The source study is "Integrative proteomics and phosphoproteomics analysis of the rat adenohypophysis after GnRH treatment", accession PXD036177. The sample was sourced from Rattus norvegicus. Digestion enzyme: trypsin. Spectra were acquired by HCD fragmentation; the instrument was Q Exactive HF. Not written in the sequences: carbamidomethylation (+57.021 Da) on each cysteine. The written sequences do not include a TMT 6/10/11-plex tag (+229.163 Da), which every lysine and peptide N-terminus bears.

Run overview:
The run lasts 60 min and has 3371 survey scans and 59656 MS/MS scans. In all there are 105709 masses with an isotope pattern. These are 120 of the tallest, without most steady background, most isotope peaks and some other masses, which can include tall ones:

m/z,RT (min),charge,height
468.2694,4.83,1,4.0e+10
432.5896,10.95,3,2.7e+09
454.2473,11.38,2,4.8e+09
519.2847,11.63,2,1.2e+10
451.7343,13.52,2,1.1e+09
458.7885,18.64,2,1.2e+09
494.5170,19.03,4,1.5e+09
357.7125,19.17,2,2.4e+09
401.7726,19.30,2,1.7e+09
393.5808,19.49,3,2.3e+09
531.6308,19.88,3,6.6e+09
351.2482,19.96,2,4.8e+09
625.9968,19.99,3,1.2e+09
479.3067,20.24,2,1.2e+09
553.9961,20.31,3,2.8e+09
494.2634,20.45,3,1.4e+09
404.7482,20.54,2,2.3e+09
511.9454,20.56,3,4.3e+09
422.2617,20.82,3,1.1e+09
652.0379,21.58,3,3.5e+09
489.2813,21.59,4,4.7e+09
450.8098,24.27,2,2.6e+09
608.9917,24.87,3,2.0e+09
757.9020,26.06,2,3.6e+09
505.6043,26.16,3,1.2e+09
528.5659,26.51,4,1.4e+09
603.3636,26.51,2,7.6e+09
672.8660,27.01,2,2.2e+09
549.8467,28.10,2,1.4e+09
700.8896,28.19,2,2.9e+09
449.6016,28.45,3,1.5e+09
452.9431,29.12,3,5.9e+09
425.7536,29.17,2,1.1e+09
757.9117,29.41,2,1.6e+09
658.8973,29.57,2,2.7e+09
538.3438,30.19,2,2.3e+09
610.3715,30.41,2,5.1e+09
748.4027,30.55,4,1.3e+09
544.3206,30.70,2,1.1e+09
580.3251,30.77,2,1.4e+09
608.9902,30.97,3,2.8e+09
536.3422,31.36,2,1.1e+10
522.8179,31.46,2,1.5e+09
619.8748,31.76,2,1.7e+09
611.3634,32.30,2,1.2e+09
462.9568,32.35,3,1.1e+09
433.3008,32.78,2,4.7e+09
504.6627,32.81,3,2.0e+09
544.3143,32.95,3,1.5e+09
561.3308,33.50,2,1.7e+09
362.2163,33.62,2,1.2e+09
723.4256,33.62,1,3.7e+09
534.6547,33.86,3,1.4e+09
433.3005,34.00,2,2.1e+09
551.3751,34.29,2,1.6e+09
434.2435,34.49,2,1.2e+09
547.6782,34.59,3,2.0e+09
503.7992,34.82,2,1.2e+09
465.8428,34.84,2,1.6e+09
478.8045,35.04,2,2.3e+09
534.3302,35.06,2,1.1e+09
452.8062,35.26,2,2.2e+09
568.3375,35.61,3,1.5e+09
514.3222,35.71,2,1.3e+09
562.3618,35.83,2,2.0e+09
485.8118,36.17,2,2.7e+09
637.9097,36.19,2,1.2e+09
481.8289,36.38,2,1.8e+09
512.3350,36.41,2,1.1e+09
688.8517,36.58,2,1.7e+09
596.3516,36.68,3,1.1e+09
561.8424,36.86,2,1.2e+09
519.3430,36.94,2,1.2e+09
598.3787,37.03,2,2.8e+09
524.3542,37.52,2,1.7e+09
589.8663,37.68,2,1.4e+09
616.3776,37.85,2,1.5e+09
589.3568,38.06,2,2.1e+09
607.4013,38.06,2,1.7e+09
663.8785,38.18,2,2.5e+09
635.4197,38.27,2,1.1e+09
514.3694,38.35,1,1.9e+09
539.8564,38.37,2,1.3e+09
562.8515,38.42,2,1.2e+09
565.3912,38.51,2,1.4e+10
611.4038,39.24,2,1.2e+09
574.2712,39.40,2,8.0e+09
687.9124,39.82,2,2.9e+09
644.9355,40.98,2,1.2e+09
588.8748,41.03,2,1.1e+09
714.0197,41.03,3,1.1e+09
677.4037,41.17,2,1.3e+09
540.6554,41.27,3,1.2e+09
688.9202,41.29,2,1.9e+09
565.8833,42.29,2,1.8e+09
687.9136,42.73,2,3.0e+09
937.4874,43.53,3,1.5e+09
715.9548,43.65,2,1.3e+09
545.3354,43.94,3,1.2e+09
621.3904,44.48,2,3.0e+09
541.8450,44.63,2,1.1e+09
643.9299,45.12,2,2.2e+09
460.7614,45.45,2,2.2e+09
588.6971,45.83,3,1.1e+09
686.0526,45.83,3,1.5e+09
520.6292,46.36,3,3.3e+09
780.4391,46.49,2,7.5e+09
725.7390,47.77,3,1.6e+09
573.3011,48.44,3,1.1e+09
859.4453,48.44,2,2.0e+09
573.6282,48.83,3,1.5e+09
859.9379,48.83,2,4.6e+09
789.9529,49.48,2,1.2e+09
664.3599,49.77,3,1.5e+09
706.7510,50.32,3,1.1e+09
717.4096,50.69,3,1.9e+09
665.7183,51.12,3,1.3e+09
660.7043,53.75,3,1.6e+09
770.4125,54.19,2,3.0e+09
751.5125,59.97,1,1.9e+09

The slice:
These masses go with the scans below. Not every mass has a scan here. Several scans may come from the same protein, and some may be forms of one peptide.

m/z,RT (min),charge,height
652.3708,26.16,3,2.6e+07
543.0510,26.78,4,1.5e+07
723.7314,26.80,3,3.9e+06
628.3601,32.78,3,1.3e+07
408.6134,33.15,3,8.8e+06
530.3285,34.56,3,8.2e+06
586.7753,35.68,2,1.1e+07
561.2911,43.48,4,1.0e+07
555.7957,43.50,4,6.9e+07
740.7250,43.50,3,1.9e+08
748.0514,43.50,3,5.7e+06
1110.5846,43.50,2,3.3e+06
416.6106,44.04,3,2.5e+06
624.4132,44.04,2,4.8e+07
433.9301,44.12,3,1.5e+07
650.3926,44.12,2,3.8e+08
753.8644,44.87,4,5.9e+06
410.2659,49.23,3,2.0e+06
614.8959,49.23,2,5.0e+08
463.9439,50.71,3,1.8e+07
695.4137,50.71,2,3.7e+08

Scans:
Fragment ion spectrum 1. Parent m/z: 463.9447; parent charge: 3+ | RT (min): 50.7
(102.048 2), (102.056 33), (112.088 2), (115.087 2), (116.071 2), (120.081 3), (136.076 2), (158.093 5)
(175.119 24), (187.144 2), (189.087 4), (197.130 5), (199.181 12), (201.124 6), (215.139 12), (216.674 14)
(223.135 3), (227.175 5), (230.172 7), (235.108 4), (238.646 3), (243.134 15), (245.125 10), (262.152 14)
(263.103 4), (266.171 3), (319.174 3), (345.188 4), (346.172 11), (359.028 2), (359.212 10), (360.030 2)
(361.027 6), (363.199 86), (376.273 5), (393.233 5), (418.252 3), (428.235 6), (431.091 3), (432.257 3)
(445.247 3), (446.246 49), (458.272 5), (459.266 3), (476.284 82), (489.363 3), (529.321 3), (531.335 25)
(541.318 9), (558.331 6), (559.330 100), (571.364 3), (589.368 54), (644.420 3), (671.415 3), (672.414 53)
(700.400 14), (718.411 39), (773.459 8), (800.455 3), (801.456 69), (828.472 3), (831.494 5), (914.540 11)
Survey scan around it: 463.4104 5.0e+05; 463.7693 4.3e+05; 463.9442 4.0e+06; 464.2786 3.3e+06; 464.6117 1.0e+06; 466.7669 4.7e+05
Putative peptide: ESILELITSR
How sure: confident, 99%
Protein: Annexin A6 (Anxa6, P48037)
Labelled peaks: 102.06 [immonium E], 112.09 [immonium R-NH3], 158.09 [y1-NH3], 175.12 [y1], 187.14 [internal IT-CO], 189.09 [internal TS], 197.13 [internal IT-H2O], 199.18 [internal IL-CO], 201.12 [internal SI], 215.14 [internal IT], 227.18 [internal IL], 230.17 [tag ion], 238.65 [y4^2+], 243.13 [internal LE], 245.13 [y2-NH3], 262.15 [y2], 345.19 [y3-H2O], 346.17 [y3-NH3], 359.21 [b1], 363.20 [y3], 418.25 [a2], 428.24 [b2-H2O], 446.25 [b2], 458.27 [p-NH3^3+], 476.28 [y4], 531.34 [a3], 541.32 [b3-H2O], 559.33 [b3], 589.37 [y5], 644.42 [a4], 672.41 [b4], 700.40 [y6-H2O], 718.41 [y6], 773.46 [a5], 801.46 [b5], 831.49 [y7], 914.54 [b6]

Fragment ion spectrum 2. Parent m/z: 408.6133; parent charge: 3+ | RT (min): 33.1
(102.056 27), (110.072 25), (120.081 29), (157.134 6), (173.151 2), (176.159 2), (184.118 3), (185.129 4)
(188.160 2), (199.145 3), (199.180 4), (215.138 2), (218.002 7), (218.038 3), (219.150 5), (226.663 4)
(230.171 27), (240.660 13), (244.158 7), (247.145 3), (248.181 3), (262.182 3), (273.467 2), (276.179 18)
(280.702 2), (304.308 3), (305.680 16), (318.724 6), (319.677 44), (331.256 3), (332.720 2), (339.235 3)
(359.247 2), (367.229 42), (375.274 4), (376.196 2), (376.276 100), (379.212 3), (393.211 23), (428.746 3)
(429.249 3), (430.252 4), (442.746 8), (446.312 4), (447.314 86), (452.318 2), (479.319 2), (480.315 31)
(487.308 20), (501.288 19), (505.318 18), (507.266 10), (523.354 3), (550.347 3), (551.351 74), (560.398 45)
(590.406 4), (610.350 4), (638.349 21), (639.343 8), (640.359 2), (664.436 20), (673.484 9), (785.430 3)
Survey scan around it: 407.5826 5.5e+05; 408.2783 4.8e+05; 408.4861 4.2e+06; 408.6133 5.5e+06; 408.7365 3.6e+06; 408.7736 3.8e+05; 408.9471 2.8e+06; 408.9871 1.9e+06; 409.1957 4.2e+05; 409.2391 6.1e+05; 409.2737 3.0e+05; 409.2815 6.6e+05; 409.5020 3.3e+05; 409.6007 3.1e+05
Putative peptide: HLAILAK
How sure: confident, 99%
Protein: Thioredoxin domain-containing protein 9 (Txndc9, Q8K581)
Labelled peaks: 110.07 [immonium H], 157.13 [internal LA-CO], 184.12 [b1^2+], 185.13 [internal LA], 230.17 [tag ion], 240.66 [b2^2+], 276.18 [b3^2+], 280.70 [y3^2+], 332.72 [b4^2+], 339.24 [a1], 359.25 [y1-NH3], 367.23 [b1], 376.28 [y1], 447.31 [y2], 452.32 [a2], 480.32 [b2], 523.35 [a3], 551.35 [b3], 560.40 [y3], 664.44 [b4], 673.48 [y4]

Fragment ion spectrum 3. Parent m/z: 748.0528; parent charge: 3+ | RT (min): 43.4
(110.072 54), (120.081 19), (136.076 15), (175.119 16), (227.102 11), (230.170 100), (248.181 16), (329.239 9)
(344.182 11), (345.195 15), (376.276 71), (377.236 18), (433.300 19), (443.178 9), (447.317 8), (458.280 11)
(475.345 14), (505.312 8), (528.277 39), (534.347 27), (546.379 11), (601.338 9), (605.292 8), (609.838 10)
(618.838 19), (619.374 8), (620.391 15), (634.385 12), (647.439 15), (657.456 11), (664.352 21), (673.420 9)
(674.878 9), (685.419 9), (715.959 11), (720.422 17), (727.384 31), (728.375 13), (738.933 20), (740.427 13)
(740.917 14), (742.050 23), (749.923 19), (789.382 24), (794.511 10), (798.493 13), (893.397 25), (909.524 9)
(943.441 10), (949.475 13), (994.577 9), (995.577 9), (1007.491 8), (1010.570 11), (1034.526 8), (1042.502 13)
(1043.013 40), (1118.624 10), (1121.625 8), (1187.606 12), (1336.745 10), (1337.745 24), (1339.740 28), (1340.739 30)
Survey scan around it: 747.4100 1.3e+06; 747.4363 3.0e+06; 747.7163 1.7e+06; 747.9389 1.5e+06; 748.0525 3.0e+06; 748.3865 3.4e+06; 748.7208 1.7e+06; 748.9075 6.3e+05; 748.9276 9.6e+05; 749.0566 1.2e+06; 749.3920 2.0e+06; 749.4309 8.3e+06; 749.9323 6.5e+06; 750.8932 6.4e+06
Putative peptide: unidentified

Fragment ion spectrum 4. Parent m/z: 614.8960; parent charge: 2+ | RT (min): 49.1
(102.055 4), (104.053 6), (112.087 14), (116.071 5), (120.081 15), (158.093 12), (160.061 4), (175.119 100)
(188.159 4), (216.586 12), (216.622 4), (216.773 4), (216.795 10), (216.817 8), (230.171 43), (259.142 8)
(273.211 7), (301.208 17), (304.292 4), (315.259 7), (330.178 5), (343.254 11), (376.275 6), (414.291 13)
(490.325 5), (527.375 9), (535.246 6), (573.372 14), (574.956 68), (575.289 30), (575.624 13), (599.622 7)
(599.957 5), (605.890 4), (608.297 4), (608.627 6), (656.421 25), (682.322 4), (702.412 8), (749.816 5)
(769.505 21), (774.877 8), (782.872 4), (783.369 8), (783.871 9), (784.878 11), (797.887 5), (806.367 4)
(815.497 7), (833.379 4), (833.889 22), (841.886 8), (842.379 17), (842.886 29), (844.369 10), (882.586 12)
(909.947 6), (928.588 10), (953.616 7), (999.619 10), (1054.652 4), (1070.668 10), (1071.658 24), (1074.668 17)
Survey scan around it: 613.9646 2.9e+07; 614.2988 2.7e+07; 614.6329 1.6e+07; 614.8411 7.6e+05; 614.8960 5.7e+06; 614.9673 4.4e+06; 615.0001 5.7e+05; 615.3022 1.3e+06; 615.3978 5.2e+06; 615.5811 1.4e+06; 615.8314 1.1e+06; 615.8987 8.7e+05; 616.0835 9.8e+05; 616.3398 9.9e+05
Putative peptide: ALIEILATR
How sure: confident, 99%
Protein: Annexin A6 (Anxa6, P48037)
Labelled peaks: 102.06 [immonium E], 112.09 [immonium R-NH3], 158.09 [y1-NH3], 175.12 [y1], 230.17 [tag ion], 259.14 [y2-NH3], 273.21 [a1], 301.21 [b1], 330.18 [y3-NH3], 414.29 [b2], 527.38 [b3], 573.37 [y5], 605.89 [p-H2O^2+], 656.42 [b4], 702.41 [y6], 769.51 [b5], 815.50 [y7], 882.59 [b6], 928.59 [y8], 953.62 [b7]

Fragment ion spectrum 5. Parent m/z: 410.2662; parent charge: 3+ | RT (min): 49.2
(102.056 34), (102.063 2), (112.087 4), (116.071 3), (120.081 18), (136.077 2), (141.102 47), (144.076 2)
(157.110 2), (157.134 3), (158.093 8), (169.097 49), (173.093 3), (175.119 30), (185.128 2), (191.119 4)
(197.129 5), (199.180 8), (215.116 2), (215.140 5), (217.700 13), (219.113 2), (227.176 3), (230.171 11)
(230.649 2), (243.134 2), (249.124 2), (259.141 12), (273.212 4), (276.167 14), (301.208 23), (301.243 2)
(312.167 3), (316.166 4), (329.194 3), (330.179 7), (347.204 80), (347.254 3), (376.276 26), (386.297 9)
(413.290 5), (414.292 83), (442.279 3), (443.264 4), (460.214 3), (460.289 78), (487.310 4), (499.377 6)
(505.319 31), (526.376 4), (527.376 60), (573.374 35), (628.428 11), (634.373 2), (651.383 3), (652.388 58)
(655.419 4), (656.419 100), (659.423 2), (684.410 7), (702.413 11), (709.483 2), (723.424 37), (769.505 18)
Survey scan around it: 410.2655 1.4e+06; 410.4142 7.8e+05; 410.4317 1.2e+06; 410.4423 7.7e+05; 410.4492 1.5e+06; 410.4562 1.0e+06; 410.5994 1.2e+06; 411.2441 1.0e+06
The same neutral mass as scan 4, at another charge and at about the same time. Shared peaks include scan 4's b1, b2, b3, b4, b5, y1, y5 and y6.
Putative peptide: ALIEILATR
How sure: confident, 99%
Protein: Annexin A6 (Anxa6, P48037)
Labelled peaks: 102.06 [immonium E], 112.09 [immonium R-NH3], 157.11 [y1-H2O], 157.13 [internal LA-CO], 158.09 [y1-NH3], 173.09 [internal AT], 175.12 [y1], 185.13 [internal LA], 199.18 [internal LI-CO], 215.14 [internal IE-CO], 227.18 [internal LI], 230.17 [tag ion], 230.65 [y4^2+], 243.13 [internal IE], 259.14 [y2-NH3], 273.21 [a1], 276.17 [y2], 301.21 [b1], 329.19 [y3-H2O], 330.18 [y3-NH3], 347.20 [y3], 386.30 [a2], 414.29 [b2], 442.28 [y4-H2O], 443.26 [y4-NH3], 460.29 [y4], 499.38 [a3], 527.38 [b3], 573.37 [y5], 628.43 [a4], 656.42 [b4], 684.41 [y6-H2O], 702.41 [y6], 769.51 [b5]

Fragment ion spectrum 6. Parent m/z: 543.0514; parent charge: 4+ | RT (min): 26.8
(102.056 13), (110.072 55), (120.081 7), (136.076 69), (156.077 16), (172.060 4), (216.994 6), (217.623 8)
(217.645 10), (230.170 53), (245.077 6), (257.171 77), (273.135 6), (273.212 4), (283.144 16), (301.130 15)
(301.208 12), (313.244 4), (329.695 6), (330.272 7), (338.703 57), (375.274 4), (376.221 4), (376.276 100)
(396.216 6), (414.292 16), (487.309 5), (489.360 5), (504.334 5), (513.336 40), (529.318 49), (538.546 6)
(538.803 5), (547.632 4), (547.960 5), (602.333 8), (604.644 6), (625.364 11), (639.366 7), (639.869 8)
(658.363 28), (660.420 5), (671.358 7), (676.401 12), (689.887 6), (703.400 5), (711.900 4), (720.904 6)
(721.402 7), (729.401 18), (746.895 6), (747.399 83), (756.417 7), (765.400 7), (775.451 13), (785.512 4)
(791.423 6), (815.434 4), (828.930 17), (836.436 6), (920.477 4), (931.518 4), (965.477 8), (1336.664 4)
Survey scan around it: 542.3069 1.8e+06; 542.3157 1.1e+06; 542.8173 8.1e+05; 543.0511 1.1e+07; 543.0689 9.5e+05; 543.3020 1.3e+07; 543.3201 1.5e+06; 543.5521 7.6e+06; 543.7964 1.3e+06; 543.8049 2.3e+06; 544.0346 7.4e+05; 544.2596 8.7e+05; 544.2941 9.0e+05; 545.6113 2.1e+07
Putative peptide: AIN[Deamidated]EAYKEDYHK
How sure: confident, 99%
Protein: Annexin A6 (Anxa6, P48037)
Labelled peaks: 102.06 [immonium E], 110.07 [immonium H], 136.08 [immonium Y], 230.17 [tag ion], 245.08 [internal N[Deamidated]E], 257.17 [y2^2+], 273.14 [internal YH-CO], 273.21 [a1], 301.13 [internal YH], 301.21 [b1], 338.70 [y3^2+], 376.28 [y1], 396.22 [y4^2+], 414.29 [b2], 487.31 [internal KE], 513.34 [y2], 529.32 [b3], 538.55 [p-H2O^4+], 547.63 [y9^3+], 602.33 [internal KED], 625.36 [b7^2+], 639.37 [y6^2+], 639.87 [y6^2+ 13C], 658.36 [b4], 676.40 [y3], 689.89 [b8^2+], 711.90 [y7-H2O^2+], 720.90 [y7^2+], 721.40 [y7^2+ 13C], 729.40 [b5], 747.40 [b9^2+], 756.42 [y8^2+], 765.40 [internal YKED], 791.42 [y4], 828.93 [b10^2+], 920.48 [y5]

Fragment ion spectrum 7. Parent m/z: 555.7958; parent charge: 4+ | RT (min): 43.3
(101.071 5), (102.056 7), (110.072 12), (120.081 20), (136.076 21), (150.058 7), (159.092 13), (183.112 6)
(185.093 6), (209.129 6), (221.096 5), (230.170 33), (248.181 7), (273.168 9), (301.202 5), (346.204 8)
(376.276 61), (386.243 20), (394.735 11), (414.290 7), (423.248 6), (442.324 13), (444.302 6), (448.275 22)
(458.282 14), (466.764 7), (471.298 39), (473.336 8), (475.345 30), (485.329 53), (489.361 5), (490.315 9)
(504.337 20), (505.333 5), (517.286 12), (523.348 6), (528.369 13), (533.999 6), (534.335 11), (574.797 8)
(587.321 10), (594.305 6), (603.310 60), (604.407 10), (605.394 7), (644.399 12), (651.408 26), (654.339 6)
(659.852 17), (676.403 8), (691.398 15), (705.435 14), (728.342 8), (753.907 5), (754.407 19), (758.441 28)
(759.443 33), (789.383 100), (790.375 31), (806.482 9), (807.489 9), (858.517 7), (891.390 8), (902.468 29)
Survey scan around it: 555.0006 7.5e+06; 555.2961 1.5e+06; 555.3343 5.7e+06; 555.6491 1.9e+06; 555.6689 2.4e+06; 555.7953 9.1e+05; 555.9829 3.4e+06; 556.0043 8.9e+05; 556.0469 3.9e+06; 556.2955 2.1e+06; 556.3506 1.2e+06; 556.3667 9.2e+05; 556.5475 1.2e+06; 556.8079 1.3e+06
Putative peptide: DLESDIIGDTSGHFQK
How sure: confident, 99%
Protein: Annexin A6 (Anxa6, P48037)
Labelled peaks: 101.07 [immonium Q], 102.06 [immonium E], 110.07 [immonium H], 120.08 [immonium F], 230.17 [tag ion], 376.28 [y1], 394.74 [y4^2+], 423.25 [y5^2+], 458.28 [b2], 466.76 [y6^2+], 504.34 [y2], 517.29 [y7^2+], 574.80 [y8^2+], 587.32 [b3], 594.31 [y9-H2O^2+], 603.31 [y9^2+], 651.41 [y3], 659.85 [y10^2+], 789.38 [b5], 902.47 [b6]

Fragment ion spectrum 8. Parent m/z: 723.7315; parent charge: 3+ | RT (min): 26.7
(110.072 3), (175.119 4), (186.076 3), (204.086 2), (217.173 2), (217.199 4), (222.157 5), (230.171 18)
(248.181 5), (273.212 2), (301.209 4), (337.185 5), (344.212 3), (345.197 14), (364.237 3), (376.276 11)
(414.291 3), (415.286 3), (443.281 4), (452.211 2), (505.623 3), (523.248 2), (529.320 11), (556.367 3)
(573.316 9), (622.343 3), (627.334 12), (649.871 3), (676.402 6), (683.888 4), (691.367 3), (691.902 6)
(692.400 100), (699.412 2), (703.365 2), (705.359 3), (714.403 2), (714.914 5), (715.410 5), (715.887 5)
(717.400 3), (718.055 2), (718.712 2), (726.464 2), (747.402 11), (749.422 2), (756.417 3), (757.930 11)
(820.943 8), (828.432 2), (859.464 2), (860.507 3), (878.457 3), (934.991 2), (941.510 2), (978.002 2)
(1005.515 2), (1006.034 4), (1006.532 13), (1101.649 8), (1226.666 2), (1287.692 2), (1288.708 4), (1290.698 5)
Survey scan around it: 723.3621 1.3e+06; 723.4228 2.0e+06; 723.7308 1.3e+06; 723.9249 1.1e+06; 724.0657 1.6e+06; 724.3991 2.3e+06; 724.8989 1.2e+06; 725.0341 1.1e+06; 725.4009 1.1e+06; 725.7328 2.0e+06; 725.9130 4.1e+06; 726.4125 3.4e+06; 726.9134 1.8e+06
The same neutral mass as scan 6, in a different charge state and at about the same time. Shared peaks include that scan's b1, b2, b3, b9^2+, y1, y3 and y8^2+.
Putative peptide: AIN[Deamidated]EAYKEDYHK
How sure: confident, 99%
Protein: Annexin A6 (Anxa6, P48037)
Labelled peaks: 110.07 [immonium H], 230.17 [tag ion], 273.21 [a1], 301.21 [b1], 376.28 [y1], 414.29 [b2], 529.32 [b3], 676.40 [y3], 718.06 [p-NH3^3+], 747.40 [b9^2+], 756.42 [y8^2+], 820.94 [y9^2+], 878.46 [y10^2+], 934.99 [y11^2+]

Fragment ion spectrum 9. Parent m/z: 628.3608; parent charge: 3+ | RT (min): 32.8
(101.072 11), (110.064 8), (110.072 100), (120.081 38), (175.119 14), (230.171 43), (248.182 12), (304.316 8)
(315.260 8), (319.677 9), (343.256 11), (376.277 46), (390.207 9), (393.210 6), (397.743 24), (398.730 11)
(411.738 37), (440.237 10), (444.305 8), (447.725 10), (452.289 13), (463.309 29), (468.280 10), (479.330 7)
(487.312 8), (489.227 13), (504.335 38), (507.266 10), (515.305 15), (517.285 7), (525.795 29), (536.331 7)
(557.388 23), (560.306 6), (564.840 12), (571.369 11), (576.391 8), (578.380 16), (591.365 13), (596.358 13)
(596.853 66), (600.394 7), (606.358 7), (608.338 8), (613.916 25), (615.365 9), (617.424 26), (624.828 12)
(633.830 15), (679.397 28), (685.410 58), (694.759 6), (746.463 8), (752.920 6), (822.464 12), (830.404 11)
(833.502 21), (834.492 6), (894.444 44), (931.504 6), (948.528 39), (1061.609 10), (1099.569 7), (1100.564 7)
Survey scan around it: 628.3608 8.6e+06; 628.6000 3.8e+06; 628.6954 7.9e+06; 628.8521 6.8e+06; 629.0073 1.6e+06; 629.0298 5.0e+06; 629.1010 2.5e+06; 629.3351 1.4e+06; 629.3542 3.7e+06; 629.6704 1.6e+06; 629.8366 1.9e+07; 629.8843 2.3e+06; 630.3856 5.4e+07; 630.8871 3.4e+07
Putative peptide: LVENHLDSEIQK
How sure: confident, 99%
Protein: Thioredoxin domain-containing protein 9 (Txndc9, Q8K581)
Labelled peaks: 101.07 [immonium Q], 110.07 [immonium H], 230.17 [tag ion], 315.26 [a1], 343.26 [b1], 376.28 [y1], 411.74 [b5^2+], 468.28 [b6^2+], 487.31 [y2-NH3], 504.34 [y2], 517.29 [b7-NH3^2+], 525.80 [b7^2+], 560.31 [b8-H2O^2+], 571.37 [b3], 600.39 [y3-NH3], 617.42 [y3], 624.83 [b9-H2O^2+], 633.83 [b9^2+], 685.41 [b4], 746.46 [y4], 822.46 [b5], 833.50 [y5], 931.50 [y6-NH3], 948.53 [y6], 1061.61 [y7]

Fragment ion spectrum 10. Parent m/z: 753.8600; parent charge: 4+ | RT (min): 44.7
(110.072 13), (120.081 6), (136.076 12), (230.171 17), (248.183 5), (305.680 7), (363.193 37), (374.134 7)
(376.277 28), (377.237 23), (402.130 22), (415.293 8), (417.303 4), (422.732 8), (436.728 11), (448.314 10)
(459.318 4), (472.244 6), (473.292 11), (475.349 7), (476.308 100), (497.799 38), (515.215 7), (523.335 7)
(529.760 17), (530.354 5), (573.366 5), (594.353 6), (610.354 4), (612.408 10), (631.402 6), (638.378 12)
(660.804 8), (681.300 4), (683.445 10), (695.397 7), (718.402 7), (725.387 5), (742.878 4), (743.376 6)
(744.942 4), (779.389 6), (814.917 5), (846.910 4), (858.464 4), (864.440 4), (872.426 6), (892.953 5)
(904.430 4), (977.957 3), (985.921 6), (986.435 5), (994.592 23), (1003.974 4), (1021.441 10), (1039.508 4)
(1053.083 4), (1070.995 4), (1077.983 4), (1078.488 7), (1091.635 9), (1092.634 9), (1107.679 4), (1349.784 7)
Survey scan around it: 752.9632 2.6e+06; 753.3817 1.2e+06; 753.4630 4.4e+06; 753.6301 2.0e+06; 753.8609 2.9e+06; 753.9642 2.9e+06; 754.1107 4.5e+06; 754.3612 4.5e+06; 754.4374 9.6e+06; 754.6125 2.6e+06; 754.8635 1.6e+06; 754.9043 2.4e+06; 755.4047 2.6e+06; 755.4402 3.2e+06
Putative peptide: GSVHDFADFDANQDAEALYTAM[Oxidation]K with a sodium ion in place of a proton (+21.982 Da); the site is not settled
How sure: probable, 90%
Protein: Annexin A6 (Anxa6, P48037)
Labelled peaks: 110.07 [immonium H], 120.08 [immonium F], 136.08 [immonium Y], 230.17 [tag ion], 305.68 [b4^2+], 363.19 [b5^2+], 376.28 [y1], 436.73 [b6^2+], 472.24 [b7^2+], 473.29 [b3], 529.76 [b8^2+], 530.35 [y3-CH4SO], 594.35 [y3], 610.35 [b4], 631.40 [y4-CH4SO], 660.80 [b10^2+], 695.40 [y4], 725.39 [b5], 846.91 [y13^2+], 858.46 [y5], 872.43 [y14-CH4SO^2+], 904.43 [y14^2+], 977.96 [y15^2+], 985.92 [b16^2+], 1021.44 [b17^2+], 1071.00 [y17^2+], 1077.98 [b18^2+], 1078.49 [b18^2+ 13C]

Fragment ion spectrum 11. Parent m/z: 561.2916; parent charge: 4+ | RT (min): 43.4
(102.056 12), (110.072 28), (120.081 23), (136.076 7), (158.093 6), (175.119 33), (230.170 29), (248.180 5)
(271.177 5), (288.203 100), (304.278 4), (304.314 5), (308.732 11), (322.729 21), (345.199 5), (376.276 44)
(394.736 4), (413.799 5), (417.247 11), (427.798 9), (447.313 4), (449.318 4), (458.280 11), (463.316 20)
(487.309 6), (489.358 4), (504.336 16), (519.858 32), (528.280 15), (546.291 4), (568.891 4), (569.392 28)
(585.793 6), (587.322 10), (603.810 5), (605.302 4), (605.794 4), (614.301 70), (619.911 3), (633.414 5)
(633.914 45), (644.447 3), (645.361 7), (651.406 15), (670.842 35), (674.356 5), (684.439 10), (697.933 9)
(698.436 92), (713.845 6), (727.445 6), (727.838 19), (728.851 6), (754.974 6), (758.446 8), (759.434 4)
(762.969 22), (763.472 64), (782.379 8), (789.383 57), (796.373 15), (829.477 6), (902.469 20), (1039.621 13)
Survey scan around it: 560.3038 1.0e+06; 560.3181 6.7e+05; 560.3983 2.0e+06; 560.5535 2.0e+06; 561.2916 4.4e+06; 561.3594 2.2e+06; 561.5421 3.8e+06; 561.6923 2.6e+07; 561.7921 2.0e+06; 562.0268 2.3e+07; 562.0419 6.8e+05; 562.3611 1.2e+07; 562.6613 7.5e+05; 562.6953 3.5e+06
Relative to scan 7, the neutral mass is about 21.98 Da heavier. The peaks in common include scan 7's b2, b3, b5, b6, y1, y2, y3 and y4^2+. Shifted by that mass, divided by the ion's charge: scan 7's y8^2+ to 585.79, y9^2+ to 614.30, y10^2+ to 670.84.
Putative peptide: DLESDIIGDTSGHFQK, carrying a sodium ion in place of a proton (+21.982 Da) at an undetermined site
How sure: probable, 90%
Protein: Annexin A6 (Anxa6, P48037)
Labelled peaks: 102.06 [immonium E], 110.07 [immonium H], 120.08 [immonium F], 230.17 [tag ion], 345.20 [b1], 376.28 [y1], 394.74 [y4^2+], 458.28 [b2], 487.31 [y2-NH3], 504.34 [y2], 585.79 [y8^2+], 587.32 [b3], 605.30 [y9-H2O^2+], 605.79 [y9-NH3^2+], 614.30 [y9^2+], 651.41 [y3], 670.84 [y10^2+], 674.36 [b4], 789.38 [b5], 796.37 [b13^2+], 902.47 [b6]

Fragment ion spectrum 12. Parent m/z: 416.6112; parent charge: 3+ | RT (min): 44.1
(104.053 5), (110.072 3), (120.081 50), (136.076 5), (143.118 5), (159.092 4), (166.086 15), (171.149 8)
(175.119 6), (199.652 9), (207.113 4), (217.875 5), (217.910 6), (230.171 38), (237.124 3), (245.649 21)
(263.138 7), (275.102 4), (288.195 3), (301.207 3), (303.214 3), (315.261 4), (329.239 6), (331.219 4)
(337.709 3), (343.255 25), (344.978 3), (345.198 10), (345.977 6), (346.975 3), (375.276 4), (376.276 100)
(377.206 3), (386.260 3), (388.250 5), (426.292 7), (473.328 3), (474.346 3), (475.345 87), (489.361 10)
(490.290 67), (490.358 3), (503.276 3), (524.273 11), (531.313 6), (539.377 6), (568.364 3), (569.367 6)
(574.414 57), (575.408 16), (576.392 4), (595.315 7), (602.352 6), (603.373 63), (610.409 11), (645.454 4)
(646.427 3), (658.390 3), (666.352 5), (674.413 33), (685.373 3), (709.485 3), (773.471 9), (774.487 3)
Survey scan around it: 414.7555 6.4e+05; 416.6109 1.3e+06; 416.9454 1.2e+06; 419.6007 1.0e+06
Putative peptide: LM[Oxidation]LAVVK
How sure: confident, 99%
Protein: Annexin A6 (Anxa6, P48037)
Labelled peaks: 104.05 [immonium M], 230.17 [tag ion], 315.26 [a1], 343.26 [b1], 376.28 [y1], 426.29 [b2-CH4SO], 475.35 [y2], 490.29 [b2], 539.38 [b3-CH4SO], 574.41 [y3], 603.37 [b3], 645.45 [y4], 674.41 [b4], 709.49 [b5-CH4SO]

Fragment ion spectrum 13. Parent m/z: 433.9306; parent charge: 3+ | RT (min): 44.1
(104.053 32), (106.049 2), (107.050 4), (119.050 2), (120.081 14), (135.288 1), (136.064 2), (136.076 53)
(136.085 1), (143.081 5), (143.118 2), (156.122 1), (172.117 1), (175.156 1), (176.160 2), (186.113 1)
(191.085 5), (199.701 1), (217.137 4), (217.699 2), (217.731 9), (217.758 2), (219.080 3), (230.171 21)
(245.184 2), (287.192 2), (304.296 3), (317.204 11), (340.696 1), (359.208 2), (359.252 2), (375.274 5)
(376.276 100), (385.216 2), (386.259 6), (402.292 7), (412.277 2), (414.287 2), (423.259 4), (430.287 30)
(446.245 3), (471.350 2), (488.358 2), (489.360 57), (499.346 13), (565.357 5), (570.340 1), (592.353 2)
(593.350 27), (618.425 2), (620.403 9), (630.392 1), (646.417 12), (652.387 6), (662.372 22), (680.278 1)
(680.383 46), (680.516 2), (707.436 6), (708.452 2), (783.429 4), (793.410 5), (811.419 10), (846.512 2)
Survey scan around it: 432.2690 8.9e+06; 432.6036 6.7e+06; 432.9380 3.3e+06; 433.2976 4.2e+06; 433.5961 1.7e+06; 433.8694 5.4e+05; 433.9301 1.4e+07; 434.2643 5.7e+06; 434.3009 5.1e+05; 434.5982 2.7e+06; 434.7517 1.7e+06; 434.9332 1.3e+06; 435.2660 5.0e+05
Putative peptide: SLYSMIK
How sure: confident, 99%
Protein: Annexin A6 (Anxa6, P48037) (or a close relative)
Labelled peaks: 104.05 [immonium M], 136.08 [immonium Y], 191.09 [internal SM-CO], 219.08 [internal SM], 230.17 [tag ion], 245.18 [y2^2+], 317.20 [b1], 359.25 [y1-NH3], 376.28 [y1], 402.29 [a2], 412.28 [b2-H2O], 430.29 [b2], 471.35 [y2-H2O], 489.36 [y2], 565.36 [a3], 593.35 [b3], 620.40 [y3], 652.39 [a4], 662.37 [b4-H2O], 680.38 [b4], 707.44 [y4], 783.43 [a5], 793.41 [b5-H2O], 811.42 [b5]

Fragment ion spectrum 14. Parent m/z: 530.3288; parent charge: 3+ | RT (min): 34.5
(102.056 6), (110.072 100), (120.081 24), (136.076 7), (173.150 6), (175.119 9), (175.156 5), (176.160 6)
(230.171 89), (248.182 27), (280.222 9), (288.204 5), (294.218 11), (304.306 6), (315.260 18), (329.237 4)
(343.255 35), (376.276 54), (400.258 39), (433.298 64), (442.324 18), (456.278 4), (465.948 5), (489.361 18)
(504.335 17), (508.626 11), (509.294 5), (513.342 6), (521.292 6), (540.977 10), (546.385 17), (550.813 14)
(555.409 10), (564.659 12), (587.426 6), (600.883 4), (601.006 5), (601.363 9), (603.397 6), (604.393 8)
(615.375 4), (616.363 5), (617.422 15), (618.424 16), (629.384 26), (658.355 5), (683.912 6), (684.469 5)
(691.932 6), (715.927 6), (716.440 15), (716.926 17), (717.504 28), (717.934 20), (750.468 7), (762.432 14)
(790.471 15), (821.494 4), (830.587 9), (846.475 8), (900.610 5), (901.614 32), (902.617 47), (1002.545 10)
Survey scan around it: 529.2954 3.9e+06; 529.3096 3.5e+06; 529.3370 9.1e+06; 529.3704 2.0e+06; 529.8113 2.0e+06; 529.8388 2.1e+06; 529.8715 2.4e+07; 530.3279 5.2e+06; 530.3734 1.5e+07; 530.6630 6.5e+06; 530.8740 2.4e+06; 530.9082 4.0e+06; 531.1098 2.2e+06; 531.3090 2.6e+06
Putative peptide: KPDWDLK
How sure: confident, 99%
Protein: Coiled-coil domain containing 12 (Predicted), isoform CRA_a (Ccdc12, A6I3G1)
Labelled peaks: 230.17 [tag ion], 294.22 [b1^2+], 376.28 [y1], 400.26 [b3^2+], 489.36 [y2], 550.81 [b5^2+], 587.43 [b1], 604.39 [y3], 790.47 [y4], 1002.55 [y6]

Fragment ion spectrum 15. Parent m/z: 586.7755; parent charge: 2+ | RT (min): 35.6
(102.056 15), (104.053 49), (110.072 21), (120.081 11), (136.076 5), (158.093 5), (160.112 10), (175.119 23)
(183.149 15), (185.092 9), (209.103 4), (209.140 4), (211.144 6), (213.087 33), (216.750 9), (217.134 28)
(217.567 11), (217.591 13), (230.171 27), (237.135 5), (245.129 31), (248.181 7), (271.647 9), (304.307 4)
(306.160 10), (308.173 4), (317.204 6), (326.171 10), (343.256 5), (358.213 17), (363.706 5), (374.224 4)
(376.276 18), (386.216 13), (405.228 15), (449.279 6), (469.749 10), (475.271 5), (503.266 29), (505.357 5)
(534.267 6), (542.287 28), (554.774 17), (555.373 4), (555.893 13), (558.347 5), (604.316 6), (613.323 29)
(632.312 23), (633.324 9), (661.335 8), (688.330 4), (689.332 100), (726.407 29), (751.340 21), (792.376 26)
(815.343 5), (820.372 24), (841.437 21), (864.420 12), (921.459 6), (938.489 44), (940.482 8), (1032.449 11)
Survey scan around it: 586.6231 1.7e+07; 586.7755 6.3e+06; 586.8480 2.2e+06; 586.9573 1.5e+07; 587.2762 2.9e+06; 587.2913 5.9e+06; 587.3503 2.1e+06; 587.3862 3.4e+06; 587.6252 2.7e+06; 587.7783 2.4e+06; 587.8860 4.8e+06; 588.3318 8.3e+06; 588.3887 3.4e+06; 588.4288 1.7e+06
Putative peptide: unassigned

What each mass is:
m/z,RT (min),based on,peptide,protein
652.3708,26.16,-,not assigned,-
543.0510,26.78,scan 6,AIN[Deamidated]EAYKEDYHK,Anxa6
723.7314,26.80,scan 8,AIN[Deamidated]EAYKEDYHK,Anxa6
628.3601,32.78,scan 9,LVENHLDSEIQK,Txndc9
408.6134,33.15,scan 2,HLAILAK,Txndc9
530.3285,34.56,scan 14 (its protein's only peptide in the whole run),KPDWDLK,Ccdc12 (rests on one peptide)
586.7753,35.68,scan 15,not assigned,-
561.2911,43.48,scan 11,"DLESDIIGDTSGHFQK, carrying a sodium ion in place of a proton (+21.982 Da) at an undetermined site",Anxa6
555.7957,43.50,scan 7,DLESDIIGDTSGHFQK,Anxa6
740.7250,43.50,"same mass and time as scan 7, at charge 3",DLESDIIGDTSGHFQK,Anxa6
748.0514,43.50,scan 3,not assigned,-
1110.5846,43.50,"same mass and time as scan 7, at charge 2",DLESDIIGDTSGHFQK,Anxa6
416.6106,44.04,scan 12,LM[Oxidation]LAVVK,Anxa6
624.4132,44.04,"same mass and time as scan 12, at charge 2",LM[Oxidation]LAVVK,Anxa6
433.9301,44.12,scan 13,SLYSMIK,Anxa6 (or a close relative)
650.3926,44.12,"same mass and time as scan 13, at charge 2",SLYSMIK,Anxa6 (or a close relative)
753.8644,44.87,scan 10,"GSVHDFADFDANQDAEALYTAM[Oxidation]K and a sodium ion in place of a proton (+21.982 Da), position not fixed by the fragments",Anxa6
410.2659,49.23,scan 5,ALIEILATR,Anxa6
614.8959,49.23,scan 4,ALIEILATR,Anxa6
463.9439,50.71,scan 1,ESILELITSR,Anxa6
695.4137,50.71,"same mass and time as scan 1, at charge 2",ESILELITSR,Anxa6

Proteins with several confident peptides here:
- Scans 1, 4, 5, 6, 7, 8, 10, 11, 12 and 13: 7 peptides of Annexin A6 (Anxa6, P48037). These scans cover residues 12-34, 41-50, 141-156, 241-247, 300-306, 457-465 and 472-483 of its 673 residues. 1 of the peptides could also come from a close relative.
- Scans 2 and 9: 2 peptides of Thioredoxin domain-containing protein 9 (Txndc9, Q8K581). These scans cover residues 24-35 and 110-116 of its 226 residues.